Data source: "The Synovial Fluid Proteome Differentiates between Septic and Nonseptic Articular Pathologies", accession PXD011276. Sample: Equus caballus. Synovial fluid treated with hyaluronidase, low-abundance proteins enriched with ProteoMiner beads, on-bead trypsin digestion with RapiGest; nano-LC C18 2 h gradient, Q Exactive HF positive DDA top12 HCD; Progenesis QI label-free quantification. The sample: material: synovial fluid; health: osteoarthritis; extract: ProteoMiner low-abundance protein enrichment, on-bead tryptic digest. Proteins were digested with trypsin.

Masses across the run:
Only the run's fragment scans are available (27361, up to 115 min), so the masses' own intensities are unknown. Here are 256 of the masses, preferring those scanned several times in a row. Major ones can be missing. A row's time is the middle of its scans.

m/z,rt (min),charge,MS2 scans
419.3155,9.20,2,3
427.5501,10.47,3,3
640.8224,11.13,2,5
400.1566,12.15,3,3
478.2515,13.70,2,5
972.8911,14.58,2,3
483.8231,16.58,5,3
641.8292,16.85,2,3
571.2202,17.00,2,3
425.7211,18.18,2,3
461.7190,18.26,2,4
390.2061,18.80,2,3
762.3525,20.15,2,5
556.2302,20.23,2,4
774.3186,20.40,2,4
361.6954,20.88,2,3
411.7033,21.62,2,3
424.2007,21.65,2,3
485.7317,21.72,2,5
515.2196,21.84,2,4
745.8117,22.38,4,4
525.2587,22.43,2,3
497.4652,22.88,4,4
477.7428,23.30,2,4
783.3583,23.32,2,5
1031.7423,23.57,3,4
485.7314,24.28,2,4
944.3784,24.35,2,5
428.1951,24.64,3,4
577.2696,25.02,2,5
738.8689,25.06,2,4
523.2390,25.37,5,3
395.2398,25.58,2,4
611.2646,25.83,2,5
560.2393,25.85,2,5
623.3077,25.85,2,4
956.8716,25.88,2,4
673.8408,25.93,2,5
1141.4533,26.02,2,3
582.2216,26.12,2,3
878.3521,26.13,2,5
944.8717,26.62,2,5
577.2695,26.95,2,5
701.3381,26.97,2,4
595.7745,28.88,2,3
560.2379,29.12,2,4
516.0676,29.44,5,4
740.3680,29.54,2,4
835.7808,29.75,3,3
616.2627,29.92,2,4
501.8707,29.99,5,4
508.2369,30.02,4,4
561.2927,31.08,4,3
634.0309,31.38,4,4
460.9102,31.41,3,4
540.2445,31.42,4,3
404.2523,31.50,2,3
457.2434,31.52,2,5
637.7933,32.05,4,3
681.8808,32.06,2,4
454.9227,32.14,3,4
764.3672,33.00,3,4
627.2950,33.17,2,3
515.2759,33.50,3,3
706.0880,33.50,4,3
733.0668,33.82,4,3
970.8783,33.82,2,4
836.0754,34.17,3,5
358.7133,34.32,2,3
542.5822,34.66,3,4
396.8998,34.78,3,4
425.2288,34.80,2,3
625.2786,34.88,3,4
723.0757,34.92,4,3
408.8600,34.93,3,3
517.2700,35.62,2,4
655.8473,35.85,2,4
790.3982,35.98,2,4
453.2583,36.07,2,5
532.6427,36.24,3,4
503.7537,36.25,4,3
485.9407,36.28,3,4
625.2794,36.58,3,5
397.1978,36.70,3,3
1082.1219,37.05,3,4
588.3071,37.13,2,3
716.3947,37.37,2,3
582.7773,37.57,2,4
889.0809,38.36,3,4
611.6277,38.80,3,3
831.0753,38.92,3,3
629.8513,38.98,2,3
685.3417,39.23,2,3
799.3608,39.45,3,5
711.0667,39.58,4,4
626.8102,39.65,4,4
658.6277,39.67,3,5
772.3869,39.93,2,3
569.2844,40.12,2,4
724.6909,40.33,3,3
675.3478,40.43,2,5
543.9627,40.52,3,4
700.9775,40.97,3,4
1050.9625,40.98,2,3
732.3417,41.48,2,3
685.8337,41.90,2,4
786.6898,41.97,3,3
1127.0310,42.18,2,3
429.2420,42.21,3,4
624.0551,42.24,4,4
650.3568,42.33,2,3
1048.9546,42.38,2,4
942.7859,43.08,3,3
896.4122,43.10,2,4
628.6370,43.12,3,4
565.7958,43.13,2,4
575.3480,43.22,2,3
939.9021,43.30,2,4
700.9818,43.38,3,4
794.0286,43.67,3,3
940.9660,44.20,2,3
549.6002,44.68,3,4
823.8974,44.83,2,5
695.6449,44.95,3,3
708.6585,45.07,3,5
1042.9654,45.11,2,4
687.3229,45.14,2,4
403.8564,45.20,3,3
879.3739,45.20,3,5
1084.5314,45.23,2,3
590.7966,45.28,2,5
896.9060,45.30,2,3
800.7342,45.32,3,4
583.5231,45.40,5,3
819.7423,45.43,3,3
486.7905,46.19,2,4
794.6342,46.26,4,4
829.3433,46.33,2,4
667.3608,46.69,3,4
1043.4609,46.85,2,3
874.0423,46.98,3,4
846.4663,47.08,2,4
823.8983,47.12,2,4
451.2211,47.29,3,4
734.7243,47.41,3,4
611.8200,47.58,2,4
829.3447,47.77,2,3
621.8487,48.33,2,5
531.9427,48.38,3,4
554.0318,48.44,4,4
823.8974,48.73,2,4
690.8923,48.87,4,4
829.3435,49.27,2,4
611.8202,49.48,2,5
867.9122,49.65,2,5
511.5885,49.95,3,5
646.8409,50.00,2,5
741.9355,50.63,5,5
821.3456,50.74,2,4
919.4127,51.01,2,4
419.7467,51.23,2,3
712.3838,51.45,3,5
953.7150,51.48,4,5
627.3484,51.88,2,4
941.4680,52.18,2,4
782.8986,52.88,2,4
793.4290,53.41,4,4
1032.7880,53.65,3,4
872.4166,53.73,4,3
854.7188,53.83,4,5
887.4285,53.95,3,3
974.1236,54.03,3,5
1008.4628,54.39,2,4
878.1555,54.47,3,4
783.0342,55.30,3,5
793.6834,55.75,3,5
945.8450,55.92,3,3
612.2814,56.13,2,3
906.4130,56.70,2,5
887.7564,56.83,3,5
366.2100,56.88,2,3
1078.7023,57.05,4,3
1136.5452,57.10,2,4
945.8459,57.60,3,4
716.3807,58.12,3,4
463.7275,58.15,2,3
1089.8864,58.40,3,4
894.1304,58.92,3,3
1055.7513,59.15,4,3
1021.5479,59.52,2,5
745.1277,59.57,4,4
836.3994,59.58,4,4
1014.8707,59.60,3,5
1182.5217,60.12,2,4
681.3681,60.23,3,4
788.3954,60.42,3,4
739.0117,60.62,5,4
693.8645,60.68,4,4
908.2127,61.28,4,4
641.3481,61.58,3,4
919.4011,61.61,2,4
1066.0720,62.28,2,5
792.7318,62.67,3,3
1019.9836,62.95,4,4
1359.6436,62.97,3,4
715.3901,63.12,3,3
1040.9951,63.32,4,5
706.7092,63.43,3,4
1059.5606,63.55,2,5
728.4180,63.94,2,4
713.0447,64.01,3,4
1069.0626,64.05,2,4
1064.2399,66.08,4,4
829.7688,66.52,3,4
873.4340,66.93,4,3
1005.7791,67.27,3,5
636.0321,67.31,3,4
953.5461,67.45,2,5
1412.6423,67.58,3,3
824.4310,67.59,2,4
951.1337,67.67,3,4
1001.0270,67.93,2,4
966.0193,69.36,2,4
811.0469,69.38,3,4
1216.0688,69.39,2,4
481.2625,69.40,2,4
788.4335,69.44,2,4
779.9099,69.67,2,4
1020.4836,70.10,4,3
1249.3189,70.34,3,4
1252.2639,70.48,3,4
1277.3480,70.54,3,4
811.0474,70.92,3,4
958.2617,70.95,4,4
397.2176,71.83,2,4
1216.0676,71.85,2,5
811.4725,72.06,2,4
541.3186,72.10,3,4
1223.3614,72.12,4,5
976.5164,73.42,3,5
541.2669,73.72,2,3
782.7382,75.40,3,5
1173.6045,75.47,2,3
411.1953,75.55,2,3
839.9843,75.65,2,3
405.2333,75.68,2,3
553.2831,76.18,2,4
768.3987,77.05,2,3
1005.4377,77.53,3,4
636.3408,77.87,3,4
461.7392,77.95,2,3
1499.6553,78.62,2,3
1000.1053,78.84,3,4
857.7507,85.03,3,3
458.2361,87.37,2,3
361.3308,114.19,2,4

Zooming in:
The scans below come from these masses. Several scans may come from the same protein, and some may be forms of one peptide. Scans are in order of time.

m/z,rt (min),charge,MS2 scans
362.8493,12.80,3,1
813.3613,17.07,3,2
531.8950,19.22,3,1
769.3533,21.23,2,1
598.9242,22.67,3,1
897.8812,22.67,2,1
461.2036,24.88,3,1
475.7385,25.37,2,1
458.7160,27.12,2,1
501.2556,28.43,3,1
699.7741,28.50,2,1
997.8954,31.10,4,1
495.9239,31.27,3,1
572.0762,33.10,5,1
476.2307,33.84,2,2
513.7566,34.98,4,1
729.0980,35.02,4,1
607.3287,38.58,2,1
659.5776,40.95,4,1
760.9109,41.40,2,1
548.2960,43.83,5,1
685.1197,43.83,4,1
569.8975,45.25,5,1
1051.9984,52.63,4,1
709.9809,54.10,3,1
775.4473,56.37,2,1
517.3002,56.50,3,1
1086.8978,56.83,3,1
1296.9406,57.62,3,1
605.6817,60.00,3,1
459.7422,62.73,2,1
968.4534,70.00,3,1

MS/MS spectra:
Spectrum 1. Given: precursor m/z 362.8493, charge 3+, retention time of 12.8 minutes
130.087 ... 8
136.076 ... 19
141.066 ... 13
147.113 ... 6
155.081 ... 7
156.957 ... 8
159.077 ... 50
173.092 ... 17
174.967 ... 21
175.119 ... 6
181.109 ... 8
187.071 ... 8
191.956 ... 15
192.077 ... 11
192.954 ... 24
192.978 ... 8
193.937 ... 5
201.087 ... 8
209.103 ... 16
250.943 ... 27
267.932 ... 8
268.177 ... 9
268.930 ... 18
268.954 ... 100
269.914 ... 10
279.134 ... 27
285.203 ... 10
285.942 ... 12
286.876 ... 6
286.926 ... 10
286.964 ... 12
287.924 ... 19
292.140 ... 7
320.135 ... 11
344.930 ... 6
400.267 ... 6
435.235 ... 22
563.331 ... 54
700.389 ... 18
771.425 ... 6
Sequence: DAEAHKRPY
Certainty: confident
Protein: Complement factor D (A0A3Q2LBP6)
Assignments: y4 = 563.331; a2 = 159.077; y2 = 279.134; y3 = 435.235; imm. Y = 136.076; y5 = 700.389; b2 = 187.071; y6 = 771.425

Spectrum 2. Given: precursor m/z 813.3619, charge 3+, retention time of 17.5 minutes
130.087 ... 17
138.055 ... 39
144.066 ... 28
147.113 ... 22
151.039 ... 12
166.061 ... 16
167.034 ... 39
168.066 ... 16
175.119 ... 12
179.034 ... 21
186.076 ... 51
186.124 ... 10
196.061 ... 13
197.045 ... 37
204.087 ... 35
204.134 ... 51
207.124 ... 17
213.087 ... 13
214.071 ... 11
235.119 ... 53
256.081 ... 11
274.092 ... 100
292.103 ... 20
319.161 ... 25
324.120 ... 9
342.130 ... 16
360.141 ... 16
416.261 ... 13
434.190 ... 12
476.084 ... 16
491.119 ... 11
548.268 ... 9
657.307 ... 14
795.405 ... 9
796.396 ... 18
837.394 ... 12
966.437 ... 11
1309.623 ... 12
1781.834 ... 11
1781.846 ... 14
Sequence: ETEITNKETSTSANEK with O-linked sugar of composition HexNAc1Hex1NeuAc1 (+656.228 Da) (unlocalised)
Certainty: probable
Protein: Uncharacterized protein (A0A9L0TEW1)
Assignments: ox NeuAc-H2O = 274.092; ox HexNAc-H2O = 186.076; ox HexNAc fragment = 138.055; ox HexNAc = 204.087; ox HexNAc fragment = 144.066; y1 = 147.113; ox NeuAc = 292.103; y1-NH3 = 130.087; ox HexNAc-2H2O = 168.066; b3-H2O = 342.130; b3 = 360.141; Y0 = 1781.846; b2-H2O = 213.087; y12 = 1309.623; y8 = 837.394; y9 = 966.437; y5 = 548.268

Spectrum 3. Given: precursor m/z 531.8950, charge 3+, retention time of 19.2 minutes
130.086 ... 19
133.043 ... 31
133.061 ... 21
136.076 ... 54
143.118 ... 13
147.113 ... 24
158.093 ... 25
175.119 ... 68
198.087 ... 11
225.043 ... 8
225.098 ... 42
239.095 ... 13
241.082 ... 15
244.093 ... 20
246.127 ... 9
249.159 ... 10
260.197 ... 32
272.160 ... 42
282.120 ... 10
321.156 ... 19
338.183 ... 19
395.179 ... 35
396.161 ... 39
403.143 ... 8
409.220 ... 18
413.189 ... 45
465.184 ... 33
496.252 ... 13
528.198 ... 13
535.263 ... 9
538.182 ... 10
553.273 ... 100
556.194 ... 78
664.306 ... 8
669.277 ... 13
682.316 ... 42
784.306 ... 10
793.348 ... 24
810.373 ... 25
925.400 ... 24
Sequence: HSGNC[+57.0215]IDQEGSAYR
Certainty: confident
Protein: Paneth cell-specific alpha-defensin 3 (DEFA3, C8BNF6)
Assignments: y5 = 553.273; b5 = 556.194; y1 = 175.119; imm. Y = 136.076; y6 = 682.316; b2 = 225.098; b4 = 396.161; imm. C(cam) = 133.043; y1-NH3 = 158.093; y7 = 810.373; y8 = 925.400; y7-NH3 = 793.348; DQ internal = 244.093; y2 = 338.183; y2-NH3 = 321.156; y3 = 409.220; y4 = 496.252; a5 = 528.198; b6 = 669.277; b7 = 784.306; b5-H2O = 538.182; b3 = 282.120; y5-H2O = 535.263; y6-H2O = 664.306

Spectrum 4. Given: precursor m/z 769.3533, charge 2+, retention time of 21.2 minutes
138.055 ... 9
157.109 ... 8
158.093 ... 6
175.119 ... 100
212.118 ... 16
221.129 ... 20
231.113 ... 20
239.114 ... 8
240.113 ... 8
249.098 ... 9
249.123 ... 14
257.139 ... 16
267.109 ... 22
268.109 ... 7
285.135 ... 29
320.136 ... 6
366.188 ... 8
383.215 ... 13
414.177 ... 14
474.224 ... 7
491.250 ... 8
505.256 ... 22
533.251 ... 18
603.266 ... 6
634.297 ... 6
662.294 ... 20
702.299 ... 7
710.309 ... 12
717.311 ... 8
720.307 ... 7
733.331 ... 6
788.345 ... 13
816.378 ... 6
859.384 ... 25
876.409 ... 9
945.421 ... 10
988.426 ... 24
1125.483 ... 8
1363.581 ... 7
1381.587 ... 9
Sequence: FTFHEAANEC[+57.0215]RR
Certainty: confident
Protein: Aggrecan core protein (ACAN, F7C3C6)
Assignments: y1 = 175.119; FH internal = 285.135; y7-NH3 = 859.384; y8-NH3 = 988.426; a4 = 505.256; HE internal = 267.109; a2 = 221.129; b5 = 662.294; b2-H2O = 231.113; b4 = 533.251; FH-CO internal = 257.139; FHE internal = 414.177; b2 = 249.123; y6-NH3 = 788.345; y7 = 876.409; HE-H2O internal = 249.098; y5-NH3 = 717.311; y1-H2O = 157.109; HE-CO internal = 239.114; y9-NH3 = 1125.483; y3 = 491.250; y3-NH3 = 474.224; b11 = 1363.581; y1-NH3 = 158.093; b6 = 733.331; a5 = 634.297; y4-NH3 = 603.266

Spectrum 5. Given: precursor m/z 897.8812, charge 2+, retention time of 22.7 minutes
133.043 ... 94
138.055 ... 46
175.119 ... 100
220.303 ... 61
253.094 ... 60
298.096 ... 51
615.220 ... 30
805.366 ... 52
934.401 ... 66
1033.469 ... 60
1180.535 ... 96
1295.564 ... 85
Sequence: TTC[+57.0215]HDFVEC[+57.0215]QSSPAR
Certainty: probable
Protein: Fibulin-2 (FBLN2, F6YCN2)
Assignments: y1 = 175.119; y10 = 1180.535; imm. C(cam) = 133.043; y11 = 1295.564; y8 = 934.401; y9 = 1033.469; HD internal = 253.094; y7 = 805.366; C[+57.0215]H internal = 298.096; b5 = 615.220

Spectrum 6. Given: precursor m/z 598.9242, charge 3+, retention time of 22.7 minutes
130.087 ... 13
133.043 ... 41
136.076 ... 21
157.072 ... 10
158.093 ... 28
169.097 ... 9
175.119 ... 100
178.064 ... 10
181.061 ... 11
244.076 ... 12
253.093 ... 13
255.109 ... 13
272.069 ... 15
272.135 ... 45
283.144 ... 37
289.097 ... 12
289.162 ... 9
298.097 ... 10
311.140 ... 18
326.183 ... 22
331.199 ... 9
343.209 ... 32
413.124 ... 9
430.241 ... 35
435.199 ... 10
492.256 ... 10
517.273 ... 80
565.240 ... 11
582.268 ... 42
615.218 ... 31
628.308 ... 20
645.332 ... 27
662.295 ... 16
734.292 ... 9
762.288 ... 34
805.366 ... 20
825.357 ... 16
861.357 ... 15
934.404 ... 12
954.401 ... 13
Same neutral mass as scan 5, in a different charge state and at about the same time. The peaks in common include scan 5's b5, y1, y7 and y8.
Sequence: TTC[+57.0215]HDFVEC[+57.0215]QSSPAR
Certainty: confident
Protein: Fibulin-2 (FBLN2, F6YCN2)
Assignments: y1 = 175.119; y5 = 517.273; y10-NH3++ = 582.268; imm. C(cam) = 133.043; y4 = 430.241; b6 = 762.288; y3 = 343.209; b5 = 615.218; y1-NH3 = 158.093; y6 = 645.332; y3-NH3 = 326.183; y7 = 805.366; y6-NH3 = 628.308; b7 = 861.357; HD internal = 253.093; C[+57.0215]Q internal = 289.097; y8 = 934.404; y14+++ = 565.240; C[+57.0215]H internal = 298.097; C[+57.0215]HD internal = 413.124; a6 = 734.292; PA internal = 169.097

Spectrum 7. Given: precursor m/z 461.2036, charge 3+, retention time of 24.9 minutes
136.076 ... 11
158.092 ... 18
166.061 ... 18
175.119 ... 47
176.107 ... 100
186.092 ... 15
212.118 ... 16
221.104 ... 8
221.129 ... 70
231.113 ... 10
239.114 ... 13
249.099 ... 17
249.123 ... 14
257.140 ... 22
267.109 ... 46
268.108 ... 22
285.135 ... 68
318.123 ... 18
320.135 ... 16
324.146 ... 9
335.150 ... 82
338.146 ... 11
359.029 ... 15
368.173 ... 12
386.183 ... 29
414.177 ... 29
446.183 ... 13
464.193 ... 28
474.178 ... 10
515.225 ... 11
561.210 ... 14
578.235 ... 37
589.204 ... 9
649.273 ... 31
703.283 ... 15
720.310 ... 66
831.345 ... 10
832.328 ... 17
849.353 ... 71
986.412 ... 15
Against scan 4, the neutral mass is about 156.10 Da lighter. Shared peaks include that scan's b2 and y1. Moved by the same mass: scan 4's y3 to 335.150 (y2 here), y7 to 720.310 (y6 here).
Sequence: FTFHEAANEC[+57.0215]R
Certainty: confident
Protein: Aggrecan core protein (ACAN, F7C3C6)
Assignments: y2 = 335.150; y7 = 849.353; a2 = 221.129; FH internal = 285.135; y6 = 720.310; y1 = 175.119; HE internal = 267.109; y4 = 578.235; y5 = 649.273; FHE internal = 414.177; TFH internal = 386.183; y3 = 464.193; FH-CO internal = 257.140; y1-NH3 = 158.092; y2-NH3 = 318.123; HE-H2O internal = 249.099; y7-NH3 = 832.328; HEA-H2O internal = 320.135; y8 = 986.412; y6-NH3 = 703.283; b2 = 249.123; y4-NH3 = 561.210; HE-CO internal = 239.114; y3-H2O = 446.183; TFH-H2O internal = 368.173; b9-H2O++ = 515.225; HEA internal = 338.146; b2-H2O = 231.113; y7-H2O = 831.345

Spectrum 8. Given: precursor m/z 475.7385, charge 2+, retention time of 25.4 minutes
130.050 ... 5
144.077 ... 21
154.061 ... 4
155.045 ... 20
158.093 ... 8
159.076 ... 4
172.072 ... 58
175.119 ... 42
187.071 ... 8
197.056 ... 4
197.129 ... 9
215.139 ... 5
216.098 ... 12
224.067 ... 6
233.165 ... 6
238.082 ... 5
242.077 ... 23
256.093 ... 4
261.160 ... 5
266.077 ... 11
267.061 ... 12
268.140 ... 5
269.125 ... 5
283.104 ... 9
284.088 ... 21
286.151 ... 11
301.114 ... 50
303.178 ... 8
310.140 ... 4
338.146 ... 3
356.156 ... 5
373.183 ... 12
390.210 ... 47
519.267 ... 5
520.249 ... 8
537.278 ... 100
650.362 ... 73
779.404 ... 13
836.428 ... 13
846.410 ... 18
Sequence: NGEIFSQR
Certainty: confident
Protein: Complement component 4 binding protein alpha (C4BPA, A0A3Q2HVB6)
Assignments: y4 = 537.278; y5 = 650.362; b2 = 172.072; b3 = 301.114; y3 = 390.210; y1 = 175.119; a2 = 144.077; b3-NH3 = 284.088; b2-NH3 = 155.045; y6 = 779.404; y7 = 836.428; y3-NH3 = 373.183; SQ internal = 216.098; y2-NH3 = 286.151; b3-H2O = 283.104; y2 = 303.178; y1-NH3 = 158.093; y4-NH3 = 520.249; GE internal = 187.071; IF-CO internal = 233.165; IF internal = 261.160; y4-H2O = 519.267; GE-CO internal = 159.076; b2-H2O = 154.061

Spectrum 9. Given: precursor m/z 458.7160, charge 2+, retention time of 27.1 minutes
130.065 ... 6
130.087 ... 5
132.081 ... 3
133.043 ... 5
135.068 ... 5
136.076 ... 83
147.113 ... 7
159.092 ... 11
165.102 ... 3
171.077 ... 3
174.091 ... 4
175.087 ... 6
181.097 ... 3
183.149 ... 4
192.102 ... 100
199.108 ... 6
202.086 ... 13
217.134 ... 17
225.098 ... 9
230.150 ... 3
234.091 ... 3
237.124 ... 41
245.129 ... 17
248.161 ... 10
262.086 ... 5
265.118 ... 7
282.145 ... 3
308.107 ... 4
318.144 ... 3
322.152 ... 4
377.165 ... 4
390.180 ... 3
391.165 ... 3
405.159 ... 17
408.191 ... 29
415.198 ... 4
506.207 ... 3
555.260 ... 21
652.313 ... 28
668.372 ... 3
Sequence: YTPFC[+57.0215]TK
Certainty: confident
Protein: Complement component 4 binding protein alpha (C4BPA, A0A3Q2HVB6)
Assignments: imm. Y = 136.076; a2 = 237.124; y3 = 408.191; y5 = 652.313; y4 = 555.260; PF-CO internal = 217.134; PF internal = 245.129; PFC[+57.0215] internal = 405.159; y2 = 248.161; b2 = 265.118; y1 = 147.113; TP internal = 199.108; y1-NH3 = 130.087; C[+57.0215]T internal = 262.086; imm. C(cam) = 133.043; FC[+57.0215] internal = 308.107; y3-NH3 = 391.165; TPFC[+57.0215] internal = 506.207; C[+57.0215]T-CO internal = 234.091; y3-H2O = 390.180; y5-NH3++ = 318.144; y2-H2O = 230.150; TP-H2O internal = 181.097

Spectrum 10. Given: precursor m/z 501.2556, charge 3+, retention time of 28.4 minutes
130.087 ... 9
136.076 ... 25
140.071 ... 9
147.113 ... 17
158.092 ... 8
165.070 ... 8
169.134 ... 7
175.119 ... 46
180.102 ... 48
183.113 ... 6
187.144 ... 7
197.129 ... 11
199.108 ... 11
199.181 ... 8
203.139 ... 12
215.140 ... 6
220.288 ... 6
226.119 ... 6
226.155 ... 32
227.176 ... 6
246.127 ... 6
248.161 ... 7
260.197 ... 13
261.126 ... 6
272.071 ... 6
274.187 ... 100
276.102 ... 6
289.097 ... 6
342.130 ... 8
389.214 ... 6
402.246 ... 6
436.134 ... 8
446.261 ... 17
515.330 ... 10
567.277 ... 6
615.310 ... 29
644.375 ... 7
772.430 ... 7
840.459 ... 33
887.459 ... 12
Sequence: IM[+15.9949]QC[+57.0215]LPKPEDVR
Certainty: confident
Protein: Complement component 4 binding protein alpha (C4BPA, A0A3Q2HVB6)
Assignments: y2 = 274.187; y1 = 175.119; y7 = 840.459; PK internal = 226.155; y5 = 615.310; b2-CH4SO = 197.129; y1-NH3 = 158.092; PED internal = 342.130; M[+15.9949]QC[+57.0215] internal = 436.134; PKPED internal = 567.277; M[+15.9949]Q internal = 276.102; y3 = 389.214; b2 = 261.126; QC[+57.0215] internal = 289.097
Apparently also in the isolation window: IDQELINR/2 at m/z 500.78, with y3 = 402.246; y4 = 515.330; y5 = 644.375; y6 = 772.430; y7 = 887.459

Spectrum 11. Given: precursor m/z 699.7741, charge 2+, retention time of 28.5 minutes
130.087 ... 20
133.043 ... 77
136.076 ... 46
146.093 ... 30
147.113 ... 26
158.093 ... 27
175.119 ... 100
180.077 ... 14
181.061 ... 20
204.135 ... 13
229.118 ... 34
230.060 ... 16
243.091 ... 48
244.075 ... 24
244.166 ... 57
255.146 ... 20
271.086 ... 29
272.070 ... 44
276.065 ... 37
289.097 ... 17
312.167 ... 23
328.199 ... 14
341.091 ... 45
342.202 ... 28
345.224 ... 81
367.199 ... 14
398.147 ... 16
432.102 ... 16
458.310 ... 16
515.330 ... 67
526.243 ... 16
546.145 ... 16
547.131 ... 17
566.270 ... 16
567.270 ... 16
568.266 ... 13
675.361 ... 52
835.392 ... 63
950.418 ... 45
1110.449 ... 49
Sequence: QC[+57.0215]C[+57.0215]DC[+57.0215]C[+57.0215]GLGLR
Certainty: confident
Protein: Fibulin-2 (FBLN2, F6YCN2)
Assignments: y1 = 175.119; y3 = 345.224; imm. C(cam) = 133.043; y5 = 515.330; y7 = 835.392; y6 = 675.361; y9 = 1110.449; y8 = 950.418; b2-NH3 = 272.070; C[+57.0215]D internal = 276.065; b2-H2O = 271.086; y1-NH3 = 158.093; b4-NH3 = 547.131; b2 = 289.097; b3-NH3 = 432.102; y4 = 458.310; b4-H2O = 546.145; y3-NH3 = 328.199

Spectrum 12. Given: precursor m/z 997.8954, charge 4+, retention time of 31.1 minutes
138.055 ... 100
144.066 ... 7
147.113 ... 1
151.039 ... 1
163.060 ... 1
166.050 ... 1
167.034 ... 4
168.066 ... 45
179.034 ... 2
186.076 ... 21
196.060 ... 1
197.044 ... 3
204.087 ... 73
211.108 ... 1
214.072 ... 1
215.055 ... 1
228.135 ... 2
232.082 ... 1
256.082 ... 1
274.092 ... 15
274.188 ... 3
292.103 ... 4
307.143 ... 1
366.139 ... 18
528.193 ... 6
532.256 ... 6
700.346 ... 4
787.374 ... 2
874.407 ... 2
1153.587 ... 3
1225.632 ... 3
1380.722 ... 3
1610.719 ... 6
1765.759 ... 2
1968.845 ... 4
Sequence: LSC[+57.0215]NSSGWSSPAPQC[+57.0215]K with an N-glycan of about 2223 Da, composition not settled
Certainty: probable
Protein: Complement component 4 binding protein alpha (C4BPA, A0A3Q2HVB6)
Assignments: ox HexNAc fragment = 138.055; ox HexNAc = 204.087; ox HexNAc-2H2O = 168.066; ox HexNAc-H2O = 186.076; ox HexHexNAc = 366.139; ox HexNAc fragment = 144.066; y4 = 532.256; ox Hex2HexNAc = 528.193; Y1 = 1968.845; y6 = 700.346; y7 = 787.374; y8 = 874.407; Y0 = 1765.759; y1 = 147.113; y2 = 307.143

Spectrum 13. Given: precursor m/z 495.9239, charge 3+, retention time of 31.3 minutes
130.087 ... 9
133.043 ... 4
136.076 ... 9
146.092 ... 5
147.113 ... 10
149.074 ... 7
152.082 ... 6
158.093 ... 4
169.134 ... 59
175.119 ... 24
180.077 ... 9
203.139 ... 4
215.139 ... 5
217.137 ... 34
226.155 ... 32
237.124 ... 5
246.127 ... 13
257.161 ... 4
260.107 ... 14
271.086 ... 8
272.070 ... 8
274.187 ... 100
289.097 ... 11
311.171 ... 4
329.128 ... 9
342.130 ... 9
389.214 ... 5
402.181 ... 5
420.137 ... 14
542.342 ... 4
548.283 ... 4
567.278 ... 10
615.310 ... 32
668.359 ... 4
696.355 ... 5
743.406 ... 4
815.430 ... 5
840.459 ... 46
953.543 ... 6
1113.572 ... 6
Against scan 10, the neutral mass is about 16.00 Da lighter. Recurring here: that scan's y1, y2, y3, y5 and y7.
Sequence: IMQC[+57.0215]LPKPEDVR
Certainty: confident
Protein: Complement component 4 binding protein alpha (C4BPA, A0A3Q2HVB6)
Assignments: y2 = 274.187; y7 = 840.459; a2 = 217.137; PK internal = 226.155; y5 = 615.310; y1 = 175.119; MQ internal = 260.107; MQC[+57.0215] internal = 420.137; QC[+57.0215] internal = 289.097; PKPED internal = 567.278; PED internal = 342.130; y8 = 953.543; y9 = 1113.572; QC[+57.0215]L internal = 402.181; y3 = 389.214; imm. C(cam) = 133.043; y2-NH3 = 257.161; y6 = 743.406; y1-NH3 = 158.093; y9-H2O++ = 548.283

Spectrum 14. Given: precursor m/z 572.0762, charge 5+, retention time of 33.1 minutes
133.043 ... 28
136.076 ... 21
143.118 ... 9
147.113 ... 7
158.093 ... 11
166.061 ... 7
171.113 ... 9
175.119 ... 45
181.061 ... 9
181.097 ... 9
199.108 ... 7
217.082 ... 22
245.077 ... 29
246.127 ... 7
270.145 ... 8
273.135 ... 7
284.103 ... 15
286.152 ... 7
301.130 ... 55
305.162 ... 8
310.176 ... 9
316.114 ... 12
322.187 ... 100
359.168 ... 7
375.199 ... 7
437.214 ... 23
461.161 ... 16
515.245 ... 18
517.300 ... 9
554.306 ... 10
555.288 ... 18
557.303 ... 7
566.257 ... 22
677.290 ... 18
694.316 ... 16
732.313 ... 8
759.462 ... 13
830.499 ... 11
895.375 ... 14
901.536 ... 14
Sequence: YHC[+57.0215]LTGYKPASDKPTAVIC[+57.0215]QEDFR
Certainty: probable
Protein: Complement component 4 binding protein alpha (C4BPA, A0A3Q2HVB6)
Assignments: y2 = 322.187; b2 = 301.130; y1 = 175.119; ED internal = 245.077; imm. C(cam) = 133.043; y3 = 437.214; ED-CO internal = 217.082; y4 = 566.257; imm. Y = 136.076; y5-NH3 = 677.290; b3 = 461.161; y5 = 694.316; b7 = 895.375; y1-NH3 = 158.093; AV-CO internal = 143.118; PT-H2O internal = 181.097; AV internal = 171.113; PTA internal = 270.145; b6 = 732.313; y2-NH3 = 305.162; a2 = 273.135; PT internal = 199.108

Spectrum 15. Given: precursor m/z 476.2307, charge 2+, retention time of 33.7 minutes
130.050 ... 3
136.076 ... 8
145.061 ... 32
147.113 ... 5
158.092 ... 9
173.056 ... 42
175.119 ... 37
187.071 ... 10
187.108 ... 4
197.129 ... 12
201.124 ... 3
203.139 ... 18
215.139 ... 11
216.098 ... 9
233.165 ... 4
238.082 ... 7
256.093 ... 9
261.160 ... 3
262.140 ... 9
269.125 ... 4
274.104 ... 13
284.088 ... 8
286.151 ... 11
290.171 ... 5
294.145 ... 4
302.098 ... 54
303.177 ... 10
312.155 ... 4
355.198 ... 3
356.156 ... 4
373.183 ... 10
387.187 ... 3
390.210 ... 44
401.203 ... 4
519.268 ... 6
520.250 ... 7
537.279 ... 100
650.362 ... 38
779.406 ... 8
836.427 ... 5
Compared with scan 8, this peptide measures about 0.98 Da heavier. Shared peaks include scan 8's y1, y2, y3, y4, y5, y6 and y7. Moved by the same mass: scan 8's b2 to 173.056, b3 to 302.098.
Sequence: N[+0.9840]GEIFSQR
Certainty: confident
Protein: Complement component 4 binding protein alpha (C4BPA, A0A3Q2HVB6)
Assignments: y4 = 537.279; b3 = 302.098; y3 = 390.210; b2 = 173.056; y5 = 650.362; y1 = 175.119; a2 = 145.061; a3 = 274.104; y2-NH3 = 286.151; y3-NH3 = 373.183; GE internal = 187.071; y2 = 303.177; y1-NH3 = 158.092; SQ internal = 216.098; b3-H2O = 284.088; y6 = 779.406; y4-NH3 = 520.250; y4-H2O = 519.268; y7 = 836.427; IF-CO internal = 233.165; IF internal = 261.160

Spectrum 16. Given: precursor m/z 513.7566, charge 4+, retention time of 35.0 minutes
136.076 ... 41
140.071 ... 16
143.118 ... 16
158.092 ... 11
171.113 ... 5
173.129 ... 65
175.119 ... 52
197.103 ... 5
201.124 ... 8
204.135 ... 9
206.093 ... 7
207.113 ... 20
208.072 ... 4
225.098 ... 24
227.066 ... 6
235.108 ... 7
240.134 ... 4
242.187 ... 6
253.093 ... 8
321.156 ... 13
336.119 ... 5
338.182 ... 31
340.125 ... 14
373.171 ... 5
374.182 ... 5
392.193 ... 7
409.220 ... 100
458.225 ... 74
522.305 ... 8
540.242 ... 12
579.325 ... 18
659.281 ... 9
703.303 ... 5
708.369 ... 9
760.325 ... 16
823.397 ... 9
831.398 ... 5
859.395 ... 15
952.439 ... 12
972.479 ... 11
Sequence: SLSHDYGVLKEDEGIAYR
Certainty: confident
Protein: Peroxiredoxin-2 (PRDX2, F7BFT1)
Assignments: y3 = 409.220; a2 = 173.129; y1 = 175.119; imm. Y = 136.076; y2 = 338.182; SH internal = 225.098; AY-CO internal = 207.113; y5 = 579.325; GI-CO internal = 143.118; b7 = 760.325; b8 = 859.395; SHD internal = 340.125; y2-NH3 = 321.156; y8 = 952.439; b5 = 540.242; y1-NH3 = 158.092; b9 = 972.479; y7 = 823.397; y6 = 708.369; y4 = 522.305; b2 = 201.124; HD internal = 253.093; y3-NH3 = 392.193; AY internal = 235.108; LK internal = 242.187; DYG internal = 336.119; a8 = 831.398; SH-CO internal = 197.103; KED internal = 373.171; GI internal = 171.113; b6 = 703.303

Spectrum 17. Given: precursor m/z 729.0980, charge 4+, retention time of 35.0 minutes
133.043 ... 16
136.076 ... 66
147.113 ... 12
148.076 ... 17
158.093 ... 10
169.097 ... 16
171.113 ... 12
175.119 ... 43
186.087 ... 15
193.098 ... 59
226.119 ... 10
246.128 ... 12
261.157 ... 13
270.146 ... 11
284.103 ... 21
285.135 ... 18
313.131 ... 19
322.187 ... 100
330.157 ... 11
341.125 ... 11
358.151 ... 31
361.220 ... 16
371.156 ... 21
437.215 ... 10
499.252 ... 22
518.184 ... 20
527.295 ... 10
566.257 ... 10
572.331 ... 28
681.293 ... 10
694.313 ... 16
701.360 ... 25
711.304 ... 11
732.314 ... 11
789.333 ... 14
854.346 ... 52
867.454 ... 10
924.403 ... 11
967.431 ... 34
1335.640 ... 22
Relative to scan 14, the neutral mass is about 57.02 Da heavier. The peaks in common include that scan's y1, y2, y3, y4 and y5. Shifted by that mass: scan 14's b2 to 358.151, b3 to 518.184, b6 to 789.333.
Sequence: [+57.0215]-YHC[+57.0215]LTGYKPASDKPTAVIC[+57.0215]QEDFR
Certainty: likely
Not ruled out: YH[+57.0215]C[+57.0215]LTGYKPASDKPTAVIC[+57.0215]QEDFR [unlikely]
Too few site-determining ions to place the modification firmly.
Protein: Complement component 4 binding protein alpha (C4BPA, A0A3Q2HVB6), if the peptide is right
Assignments, assuming the first: y2 = 322.187; imm. Y = 136.076; a1 = 193.098; y6 = 854.346; y1 = 175.119; y7 = 967.431; b2 = 358.151; PASDK internal = 499.252; PASD internal = 371.156; b3 = 518.184; PA internal = 169.097; imm. C(cam) = 133.043; y5 = 694.313; b6 = 789.333; AV internal = 171.113; b5 = 732.314; a2 = 330.157; PTA internal = 270.146; y3 = 437.215; y4 = 566.257; y1-NH3 = 158.093

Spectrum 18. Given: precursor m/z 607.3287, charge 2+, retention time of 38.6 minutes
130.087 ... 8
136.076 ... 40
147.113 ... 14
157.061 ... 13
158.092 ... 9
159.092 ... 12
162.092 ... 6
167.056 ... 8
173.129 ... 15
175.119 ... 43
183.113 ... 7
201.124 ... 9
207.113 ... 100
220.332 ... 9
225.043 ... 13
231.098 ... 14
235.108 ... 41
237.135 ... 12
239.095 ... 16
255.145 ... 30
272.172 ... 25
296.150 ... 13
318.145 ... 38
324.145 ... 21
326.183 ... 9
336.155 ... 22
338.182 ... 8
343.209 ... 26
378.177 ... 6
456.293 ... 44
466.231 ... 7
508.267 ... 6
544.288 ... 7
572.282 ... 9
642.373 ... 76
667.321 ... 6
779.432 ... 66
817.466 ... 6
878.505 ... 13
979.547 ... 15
Sequence: unassigned

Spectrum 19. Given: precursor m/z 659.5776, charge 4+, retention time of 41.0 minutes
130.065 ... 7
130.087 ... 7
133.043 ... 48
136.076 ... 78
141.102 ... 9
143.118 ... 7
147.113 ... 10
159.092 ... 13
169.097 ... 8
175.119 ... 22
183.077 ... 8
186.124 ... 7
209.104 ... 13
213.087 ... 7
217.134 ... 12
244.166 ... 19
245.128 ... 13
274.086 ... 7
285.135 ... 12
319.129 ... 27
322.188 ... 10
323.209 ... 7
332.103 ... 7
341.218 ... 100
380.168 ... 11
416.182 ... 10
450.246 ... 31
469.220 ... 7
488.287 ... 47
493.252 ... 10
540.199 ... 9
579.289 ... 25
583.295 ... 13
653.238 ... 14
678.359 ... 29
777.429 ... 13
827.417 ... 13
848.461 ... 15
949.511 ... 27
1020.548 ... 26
Sequence: [+42.0106]-AC[+57.0215]GNAHIGKPAPDFHATAVVEGAFR
Certainty: probable
Protein: Peroxiredoxin-2 (PRDX2, F7BFT1)
Assignments: imm. C(cam) = 133.043; y4 = 450.246; y6 = 678.359; y9 = 949.511; y10 = 1020.548; y5 = 579.289; y1 = 175.119; y8 = 848.461; y7 = 777.429; GNAH internal = 380.168; y2 = 322.188; b2 = 274.086; C[+57.0215]GN internal = 332.103

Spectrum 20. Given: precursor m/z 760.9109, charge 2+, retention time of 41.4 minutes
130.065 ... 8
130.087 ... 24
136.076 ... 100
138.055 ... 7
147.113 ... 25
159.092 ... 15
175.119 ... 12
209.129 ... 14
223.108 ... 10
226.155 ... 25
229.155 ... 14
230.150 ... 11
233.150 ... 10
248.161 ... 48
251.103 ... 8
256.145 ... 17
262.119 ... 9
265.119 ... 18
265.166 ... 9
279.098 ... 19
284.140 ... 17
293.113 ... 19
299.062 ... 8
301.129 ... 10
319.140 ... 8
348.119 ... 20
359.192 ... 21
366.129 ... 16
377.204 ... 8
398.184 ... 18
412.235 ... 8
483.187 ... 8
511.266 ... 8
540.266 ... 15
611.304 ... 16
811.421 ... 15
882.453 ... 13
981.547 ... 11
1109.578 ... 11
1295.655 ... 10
Sequence: KPWNLASLAYETK
Certainty: confident
Protein: Complement component C9 (C9, P48770)
Assignments: imm. Y = 136.076; y2 = 248.161; y1 = 147.113; b2 = 226.155; y1-NH3 = 130.087; y3-H2O = 359.192; YE internal = 293.113; PWN internal = 398.184; YE-CO internal = 265.119; PW internal = 284.140; PW-CO internal = 256.145; y5 = 611.304; imm. W = 159.092; y4 = 540.266; y7 = 811.421; b2-NH3 = 209.129; y8 = 882.453; b9 = 981.547; y10 = 1109.578; y2-H2O = 230.150; WN internal = 301.129; y11 = 1295.655; PWNL internal = 511.266; b3 = 412.235; y3 = 377.204

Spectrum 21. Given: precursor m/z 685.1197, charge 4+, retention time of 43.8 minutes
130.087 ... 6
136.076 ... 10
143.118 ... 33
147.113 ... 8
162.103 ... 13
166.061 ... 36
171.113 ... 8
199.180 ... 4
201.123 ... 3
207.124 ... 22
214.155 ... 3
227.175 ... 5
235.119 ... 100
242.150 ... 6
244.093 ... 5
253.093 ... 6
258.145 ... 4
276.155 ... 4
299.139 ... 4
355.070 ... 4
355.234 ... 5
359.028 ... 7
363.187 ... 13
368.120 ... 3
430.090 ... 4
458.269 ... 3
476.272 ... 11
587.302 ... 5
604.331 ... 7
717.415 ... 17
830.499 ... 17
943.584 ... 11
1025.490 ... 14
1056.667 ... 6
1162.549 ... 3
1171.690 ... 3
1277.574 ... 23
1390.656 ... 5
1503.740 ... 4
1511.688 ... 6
Sequence: AVPHPESRPETIDHDLLLLQLSEK
Certainty: probable
Protein: Complement factor D (A0A3Q2LBP6)
Assignments: a2 = 143.118; y7 = 830.499; y6 = 717.415; y3 = 363.187; y8 = 943.584; y4 = 476.272; y1 = 147.113; b2 = 171.113; y5 = 604.331; y1-NH3 = 130.087; y9 = 1056.667; LLQ internal = 355.234; y5-NH3 = 587.302; y2-H2O = 258.145; y2 = 276.155; DHD internal = 368.120; y10 = 1171.690

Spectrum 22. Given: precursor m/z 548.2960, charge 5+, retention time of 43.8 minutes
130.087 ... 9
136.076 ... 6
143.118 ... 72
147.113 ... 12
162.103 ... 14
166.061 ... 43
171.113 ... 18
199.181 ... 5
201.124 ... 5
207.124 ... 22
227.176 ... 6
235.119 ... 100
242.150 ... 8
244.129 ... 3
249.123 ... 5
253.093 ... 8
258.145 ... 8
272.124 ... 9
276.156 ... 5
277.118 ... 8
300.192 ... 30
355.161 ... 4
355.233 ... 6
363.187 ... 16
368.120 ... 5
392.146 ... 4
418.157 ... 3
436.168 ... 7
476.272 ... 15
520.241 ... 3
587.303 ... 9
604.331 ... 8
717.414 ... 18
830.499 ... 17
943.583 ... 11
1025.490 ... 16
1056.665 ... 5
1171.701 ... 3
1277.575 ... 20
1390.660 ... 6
The same neutral mass as scan 21, at another charge and at about the same time. Shared peaks include scan 21's y3, y4, y5, y6, y7, y8, y9 and y10.
Sequence: AVPHPESRPETIDHDLLLLQLSEK
Certainty: probable
Protein: Complement factor D (A0A3Q2LBP6)
Assignments: a2 = 143.118; y6 = 717.414; b2 = 171.113; y7 = 830.499; y3 = 363.187; y4 = 476.272; y1 = 147.113; y8 = 943.583; y5-NH3 = 587.303; y1-NH3 = 130.087; y2-H2O = 258.145; y5 = 604.331; LLQ internal = 355.233; y2 = 276.156; DHD internal = 368.120; y9 = 1056.665; y10 = 1171.701

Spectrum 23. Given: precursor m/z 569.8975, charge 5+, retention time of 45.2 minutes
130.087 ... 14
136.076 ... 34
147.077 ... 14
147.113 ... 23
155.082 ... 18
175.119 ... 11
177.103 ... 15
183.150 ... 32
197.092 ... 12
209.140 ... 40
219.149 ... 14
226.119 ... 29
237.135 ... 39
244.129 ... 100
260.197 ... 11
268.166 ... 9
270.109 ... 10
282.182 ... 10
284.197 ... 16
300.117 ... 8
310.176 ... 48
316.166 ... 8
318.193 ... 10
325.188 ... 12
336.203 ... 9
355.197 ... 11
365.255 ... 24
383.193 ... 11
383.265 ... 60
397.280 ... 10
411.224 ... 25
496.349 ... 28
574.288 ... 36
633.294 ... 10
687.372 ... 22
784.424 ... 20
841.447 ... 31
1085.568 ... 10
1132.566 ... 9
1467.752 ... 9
Sequence: HVVC[+57.0215]HKPQVPN[+0.9840]GIFVSGFGPLYTYK
Certainty: probable
Protein: Complement component 4 binding protein alpha (C4BPA, A0A3Q2HVB6)
Assignments: VSG internal = 244.129; y2 = 310.176; a2 = 209.140; b2 = 237.135; y4 = 574.288; imm. Y = 136.076; y7 = 841.447; PQ internal = 226.119; y3 = 411.224; y1 = 147.113; y5 = 687.372; y6 = 784.424; GP internal = 155.082; y1-NH3 = 130.087; y2-NH3++ = 147.077; PQV internal = 325.188; PN[+0.9840]GI internal = 383.193; PN[+0.9840]G internal = 270.109; b5 = 633.294; b9 = 1085.568; b3-H2O = 318.193; y10 = 1132.566; b3 = 336.203; b13 = 1467.752; GPL internal = 268.166

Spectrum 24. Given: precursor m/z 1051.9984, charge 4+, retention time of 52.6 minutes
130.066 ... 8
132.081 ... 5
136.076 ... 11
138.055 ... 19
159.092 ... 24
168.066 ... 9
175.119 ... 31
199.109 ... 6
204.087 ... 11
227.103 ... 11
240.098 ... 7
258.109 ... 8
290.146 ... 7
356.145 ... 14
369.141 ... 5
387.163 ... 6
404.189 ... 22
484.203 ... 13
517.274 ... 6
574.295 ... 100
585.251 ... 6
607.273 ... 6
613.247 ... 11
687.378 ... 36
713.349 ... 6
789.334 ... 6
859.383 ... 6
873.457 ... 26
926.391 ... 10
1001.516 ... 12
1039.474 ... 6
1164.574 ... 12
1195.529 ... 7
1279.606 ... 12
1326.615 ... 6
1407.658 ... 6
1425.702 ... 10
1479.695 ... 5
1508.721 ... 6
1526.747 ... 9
Sequence: C[+57.0215]REQQSHLSSIVTPEEQEFVNNNAQDYQWIGLNDR
Certainty: probable
Protein: Aggrecan core protein (ACAN, F7C3C6)
Assignments: y5 = 574.295; y6 = 687.378; y1 = 175.119; y7 = 873.457; imm. W = 159.092; y3 = 404.189; PEE internal = 356.145; PEEQ internal = 484.203; y10 = 1279.606; y8 = 1001.516; y9 = 1164.574; PEEQE internal = 613.247; PE internal = 227.103; imm. Y = 136.076; b7 = 926.391; b12 = 1425.702; b13 = 1526.747; EQ internal = 258.109; EQ-H2O internal = 240.098; y2 = 290.146; b10-H2O = 1195.529; b8 = 1039.474; b13-H2O = 1508.721; y11 = 1407.658; b10++ = 607.273; y4 = 517.274; b12++ = 713.349; TP internal = 199.109; b11 = 1326.615; y3-NH3 = 387.163; b6 = 789.334

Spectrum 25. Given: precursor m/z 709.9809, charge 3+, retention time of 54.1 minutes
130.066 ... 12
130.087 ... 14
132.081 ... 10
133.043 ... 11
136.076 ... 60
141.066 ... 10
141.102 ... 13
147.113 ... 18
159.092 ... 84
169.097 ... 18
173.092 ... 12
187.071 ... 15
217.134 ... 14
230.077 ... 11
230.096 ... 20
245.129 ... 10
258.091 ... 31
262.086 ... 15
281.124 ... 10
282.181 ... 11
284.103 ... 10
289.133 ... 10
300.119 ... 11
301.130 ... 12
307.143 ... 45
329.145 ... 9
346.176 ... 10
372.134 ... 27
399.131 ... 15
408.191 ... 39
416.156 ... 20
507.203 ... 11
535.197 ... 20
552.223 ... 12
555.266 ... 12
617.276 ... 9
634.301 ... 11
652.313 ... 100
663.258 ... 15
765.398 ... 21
Sequence: GEWNDVPC[+57.0215]NYQLPFTC[+57.0215]K
Certainty: probable
Protein: Aggrecan core protein (ACAN, F7C3C6)
Assignments: y5 = 652.313; imm. W = 159.092; imm. Y = 136.076; y2 = 307.143; y3 = 408.191; PC[+57.0215] internal = 258.091; PC[+57.0215]N internal = 372.134; y6 = 765.398; PC[+57.0215]NY internal = 535.197; WND internal = 416.156; PC[+57.0215]-CO internal = 230.096; y1 = 147.113; b2 = 187.071; TC[+57.0215] internal = 262.086; PC[+57.0215]NYQ internal = 663.258; y1-NH3 = 130.087; PF-CO internal = 217.134; y4 = 555.266; WN internal = 301.130; imm. C(cam) = 133.043; y5-H2O = 634.301; ND internal = 230.077; PF internal = 245.129; PFT internal = 346.176; y2-H2O = 289.133; NDV internal = 329.145

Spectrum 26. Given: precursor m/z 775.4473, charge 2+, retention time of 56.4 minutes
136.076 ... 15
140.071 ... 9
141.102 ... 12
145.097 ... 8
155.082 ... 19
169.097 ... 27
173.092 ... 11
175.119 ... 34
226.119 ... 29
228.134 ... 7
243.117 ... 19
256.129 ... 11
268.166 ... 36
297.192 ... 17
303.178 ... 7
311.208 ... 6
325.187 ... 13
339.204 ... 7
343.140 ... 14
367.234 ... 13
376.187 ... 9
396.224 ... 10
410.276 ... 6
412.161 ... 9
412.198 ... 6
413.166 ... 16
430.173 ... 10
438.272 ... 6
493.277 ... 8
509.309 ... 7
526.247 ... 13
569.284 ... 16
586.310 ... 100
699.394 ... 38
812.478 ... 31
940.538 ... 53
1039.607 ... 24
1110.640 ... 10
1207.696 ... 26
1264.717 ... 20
Sequence: ATLGPAVQLLPWQR
Certainty: confident
Protein: Complement factor D (A0A3Q2LBP6)
Assignments: y4 = 586.310; y7 = 940.538; y5 = 699.394; b3-H2O = 268.166; y1 = 175.119; y6 = 812.478; GPA internal = 226.119; PA internal = 169.097; y10 = 1207.696; y8 = 1039.607; y11 = 1264.717; b2-H2O = 155.082; y4-NH3 = 569.284; b4-H2O = 325.187; PA-CO internal = 141.102; b2 = 173.092; PAVQ internal = 396.224; y9 = 1110.640; a2 = 145.097; b6-H2O = 493.277; VQ internal = 228.134; LGPA internal = 339.204; y2 = 303.178; PAVQL internal = 509.309; PWQ internal = 412.198

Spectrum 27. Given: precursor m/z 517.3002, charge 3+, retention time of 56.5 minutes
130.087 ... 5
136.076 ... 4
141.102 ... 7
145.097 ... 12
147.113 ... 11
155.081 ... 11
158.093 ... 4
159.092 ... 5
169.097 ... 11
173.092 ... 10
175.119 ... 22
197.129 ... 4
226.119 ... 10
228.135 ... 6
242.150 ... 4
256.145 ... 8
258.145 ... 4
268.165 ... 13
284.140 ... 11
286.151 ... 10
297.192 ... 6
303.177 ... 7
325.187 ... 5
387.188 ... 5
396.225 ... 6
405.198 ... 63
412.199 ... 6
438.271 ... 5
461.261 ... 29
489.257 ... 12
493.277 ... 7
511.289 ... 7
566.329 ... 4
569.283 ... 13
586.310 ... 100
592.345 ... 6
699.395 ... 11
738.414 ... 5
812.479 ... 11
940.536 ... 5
The same neutral mass as scan 26, in a different charge state and at about the same time. Recurring here: that scan's b2, y1, y2, y4, y5, y6 and y7.
Sequence: ATLGPAVQLLPWQR
Certainty: confident
Protein: Complement factor D (A0A3Q2LBP6)
Assignments: y4 = 586.310; y1 = 175.119; b3-H2O = 268.165; y4-NH3 = 569.283; a2 = 145.097; y3 = 489.257; PW internal = 284.140; y5 = 699.395; PA internal = 169.097; b2-H2O = 155.081; y6 = 812.479; b2 = 173.092; y2-NH3 = 286.151; GPA internal = 226.119; PW-CO internal = 256.145; b6-H2O = 493.277; y2 = 303.177; b6 = 511.289; PA-CO internal = 141.102; PAVQ internal = 396.225; PWQ internal = 412.199; VQ internal = 228.135; b7-H2O = 592.345; y7 = 940.536; b4-H2O = 325.187; b8 = 738.414; imm. W = 159.092; QL internal = 242.150; y1-NH3 = 158.093

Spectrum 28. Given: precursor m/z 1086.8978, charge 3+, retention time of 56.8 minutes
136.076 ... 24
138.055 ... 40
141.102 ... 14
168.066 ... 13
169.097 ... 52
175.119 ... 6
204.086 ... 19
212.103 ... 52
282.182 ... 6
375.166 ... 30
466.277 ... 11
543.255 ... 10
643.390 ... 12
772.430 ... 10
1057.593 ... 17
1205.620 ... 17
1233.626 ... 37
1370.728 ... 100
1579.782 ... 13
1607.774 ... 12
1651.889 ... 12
Sequence: VNSAYQDRVSLPNYPAIPTDATLELQNLR
Certainty: probable
Protein: Aggrecan core protein (ACAN, F7C3C6)
Assignments: y12 = 1370.728; PA internal = 169.097; PN internal = 212.103; b11 = 1233.626; PNY internal = 375.166; imm. Y = 136.076; y9 = 1057.593; a11 = 1205.620; PA-CO internal = 141.102; a14 = 1579.782; y5 = 643.390; y15 = 1651.889; b14 = 1607.774; PNYPA internal = 543.255; y6 = 772.430; PAI internal = 282.182; y1 = 175.119

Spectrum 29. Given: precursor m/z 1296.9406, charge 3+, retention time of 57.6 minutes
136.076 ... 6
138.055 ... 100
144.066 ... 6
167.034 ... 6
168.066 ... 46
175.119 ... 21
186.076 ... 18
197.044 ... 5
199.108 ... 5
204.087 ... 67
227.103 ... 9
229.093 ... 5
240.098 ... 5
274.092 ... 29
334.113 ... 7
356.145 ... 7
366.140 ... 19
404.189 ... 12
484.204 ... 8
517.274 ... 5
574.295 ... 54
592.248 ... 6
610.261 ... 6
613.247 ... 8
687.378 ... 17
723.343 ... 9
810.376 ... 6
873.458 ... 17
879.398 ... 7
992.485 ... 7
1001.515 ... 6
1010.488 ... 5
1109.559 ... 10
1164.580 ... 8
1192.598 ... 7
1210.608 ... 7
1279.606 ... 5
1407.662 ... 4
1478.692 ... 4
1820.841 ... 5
Compared with scan 24, the neutral mass is about 316.16 Da lighter. Shared peaks include scan 24's y4, y5, y6, y7, y8, y9, y10 and y11. Moved by the same mass: scan 24's b12 to 1109.559 (b10 here), b13 to 1210.608 (b11 here).
Sequence: EQQSHLSSIVTPEEQEFVNNNAQDYQWIGLNDR
Certainty: confident
Protein: Aggrecan core protein (ACAN, F7C3C6)
Assignments: y5 = 574.295; y1 = 175.119; y6 = 687.378; y7 = 873.458; y3 = 404.189; b10 = 1109.559; b6 = 723.343; PE internal = 227.103; PEEQE internal = 613.247; y9 = 1164.580; PEEQ internal = 484.204; b9-H2O = 992.485; PEE internal = 356.145; b11 = 1210.608; b11-H2O = 1192.598; b8-H2O = 879.398; b5-H2O = 592.248; imm. Y = 136.076; y8 = 1001.515; b5 = 610.261; b7 = 810.376; b9 = 1010.488; y10 = 1279.606; y15 = 1820.841; y4 = 517.274; b2-H2O = 240.098; NN internal = 229.093; TP internal = 199.108; y11 = 1407.662; y12 = 1478.692

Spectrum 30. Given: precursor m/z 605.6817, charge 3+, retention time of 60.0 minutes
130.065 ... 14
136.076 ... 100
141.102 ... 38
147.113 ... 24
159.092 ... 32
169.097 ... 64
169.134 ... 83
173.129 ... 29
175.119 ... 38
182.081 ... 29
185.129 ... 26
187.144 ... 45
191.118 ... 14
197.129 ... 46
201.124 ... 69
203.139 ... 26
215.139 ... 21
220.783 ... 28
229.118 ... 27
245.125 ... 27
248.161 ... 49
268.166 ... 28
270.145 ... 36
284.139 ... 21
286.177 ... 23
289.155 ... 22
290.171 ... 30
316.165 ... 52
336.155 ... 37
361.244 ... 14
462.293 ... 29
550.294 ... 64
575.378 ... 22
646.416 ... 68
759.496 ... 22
Sequence: ISPVPAFAGDTIALTITK
Certainty: probable
Protein: Fibulin-2 (FBLN2, F6YCN2)
Assignments: b2 = 201.124; y6 = 646.416; PAF internal = 316.165; y2 = 248.161; y4 = 462.293; a2 = 173.129; VPA internal = 268.166; y1 = 147.113; TIA internal = 286.177; y5 = 575.378; y7 = 759.496; y3 = 361.244

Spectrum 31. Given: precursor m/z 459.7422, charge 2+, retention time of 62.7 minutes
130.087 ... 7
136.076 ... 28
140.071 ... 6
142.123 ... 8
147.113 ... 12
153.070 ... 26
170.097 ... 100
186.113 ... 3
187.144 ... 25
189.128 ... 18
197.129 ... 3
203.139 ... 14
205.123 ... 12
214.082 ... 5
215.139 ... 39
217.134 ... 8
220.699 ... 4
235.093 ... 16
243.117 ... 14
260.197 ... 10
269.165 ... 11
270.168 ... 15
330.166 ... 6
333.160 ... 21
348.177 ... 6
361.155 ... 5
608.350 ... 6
Sequence: not identified

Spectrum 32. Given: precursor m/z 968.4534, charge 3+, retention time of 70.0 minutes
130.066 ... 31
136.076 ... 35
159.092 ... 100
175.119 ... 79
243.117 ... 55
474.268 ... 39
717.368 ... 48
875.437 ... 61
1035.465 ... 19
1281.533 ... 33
Sequence: LATTGQLYLAWQSGMDMC[+57.0215]SAGWLADR with an M+1 precursor
Certainty: possible
Protein: Aggrecan core protein (ACAN, F7C3C6), if the peptide is right
Assignments: imm. W = 159.092; y1 = 175.119; y8 = 875.437; y6 = 717.368; y4 = 474.268; imm. Y = 136.076; y11 = 1281.533; y9 = 1035.465

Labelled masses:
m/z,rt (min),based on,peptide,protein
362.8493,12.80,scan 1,DAEAHKRPY,Complement factor D (A0A3Q2LBP6)
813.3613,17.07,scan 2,ETEITNKETSTSANEK with O-linked sugar of composition HexNAc1Hex1NeuAc1 (+656.228 Da) (unlocalised),Uncharacterized protein (A0A9L0TEW1)
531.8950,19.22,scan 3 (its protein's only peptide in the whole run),HSGNC[+57.0215]IDQEGSAYR,DEFA3 (rests on one peptide)
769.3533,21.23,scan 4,FTFHEAANEC[+57.0215]RR,ACAN
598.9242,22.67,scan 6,TTC[+57.0215]HDFVEC[+57.0215]QSSPAR,FBLN2
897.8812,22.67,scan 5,TTC[+57.0215]HDFVEC[+57.0215]QSSPAR,FBLN2
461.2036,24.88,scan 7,FTFHEAANEC[+57.0215]R,ACAN
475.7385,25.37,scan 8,NGEIFSQR,C4BPA
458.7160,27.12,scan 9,YTPFC[+57.0215]TK,C4BPA
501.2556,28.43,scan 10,IM[+15.9949]QC[+57.0215]LPKPEDVR,C4BPA
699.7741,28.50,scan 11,QC[+57.0215]C[+57.0215]DC[+57.0215]C[+57.0215]GLGLR,FBLN2
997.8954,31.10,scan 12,LSC[+57.0215]NSSGWSSPAPQC[+57.0215]K plus an N-glycan near 2223 Da; its composition is open,C4BPA
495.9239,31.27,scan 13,IMQC[+57.0215]LPKPEDVR,C4BPA
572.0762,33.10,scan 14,YHC[+57.0215]LTGYKPASDKPTAVIC[+57.0215]QEDFR,C4BPA
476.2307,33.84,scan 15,N[+0.9840]GEIFSQR,C4BPA
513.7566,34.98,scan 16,SLSHDYGVLKEDEGIAYR,PRDX2
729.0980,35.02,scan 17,[+57.0215]-YHC[+57.0215]LTGYKPASDKPTAVIC[+57.0215]QEDFR (uncertain),"C4BPA, if the peptide is right"
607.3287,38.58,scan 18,no label,-
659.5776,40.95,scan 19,[+42.0106]-AC[+57.0215]GNAHIGKPAPDFHATAVVEGAFR,PRDX2
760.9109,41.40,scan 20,KPWNLASLAYETK,C9
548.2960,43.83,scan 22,AVPHPESRPETIDHDLLLLQLSEK,Complement factor D (A0A3Q2LBP6)
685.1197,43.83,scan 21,AVPHPESRPETIDHDLLLLQLSEK,Complement factor D (A0A3Q2LBP6)
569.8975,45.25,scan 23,HVVC[+57.0215]HKPQVPN[+0.9840]GIFVSGFGPLYTYK,C4BPA
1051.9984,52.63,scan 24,C[+57.0215]REQQSHLSSIVTPEEQEFVNNNAQDYQWIGLNDR,ACAN
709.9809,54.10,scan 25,GEWNDVPC[+57.0215]NYQLPFTC[+57.0215]K,ACAN
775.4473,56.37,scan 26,ATLGPAVQLLPWQR,Complement factor D (A0A3Q2LBP6)
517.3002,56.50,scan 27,ATLGPAVQLLPWQR,Complement factor D (A0A3Q2LBP6)
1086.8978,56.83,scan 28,VNSAYQDRVSLPNYPAIPTDATLELQNLR,ACAN
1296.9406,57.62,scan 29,EQQSHLSSIVTPEEQEFVNNNAQDYQWIGLNDR,ACAN
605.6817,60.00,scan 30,ISPVPAFAGDTIALTITK,FBLN2
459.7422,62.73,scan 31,no label,-
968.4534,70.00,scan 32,LATTGQLYLAWQSGMDMC[+57.0215]SAGWLADR with an M+1 precursor (uncertain),"ACAN, if the peptide is right"

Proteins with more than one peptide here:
- Scans 1, 21, 22, 26 and 27: 3 peptides of Complement factor D (A0A3Q2LBP6). These scans cover residues 191-199 and 260-297 of its 419 residues.
- Scans 4, 7, 24, 25, 28 and 29: 6 peptides of Aggrecan core protein (ACAN, F7C3C6). These scans cover residues 96-124, 264-275, 2483-2517 and 2560-2576 of its 2665 residues. Scan 32 may belong here too.
- Scans 5, 6, 11 and 30: 3 peptides of Fibulin-2 (FBLN2, F6YCN2). These scans cover residues 516-526, 1117-1131 and 1152-1169 of its 1230 residues.
- Scans 8, 9, 10, 12, 13, 14, 15 and 23: 6 peptides of Complement component 4 binding protein alpha (C4BPA, A0A3Q2HVB6). These scans cover residues 222-228, 354-378, 450-473, 492-499, 583-598 and 672-683 of its 714 residues. Scan 17 may belong here too.
- Scans 16 and 19: 2 peptides of Peroxiredoxin-2 (PRDX2, F7BFT1). These scans cover residues 2-26 and 110-127 of its 230 residues.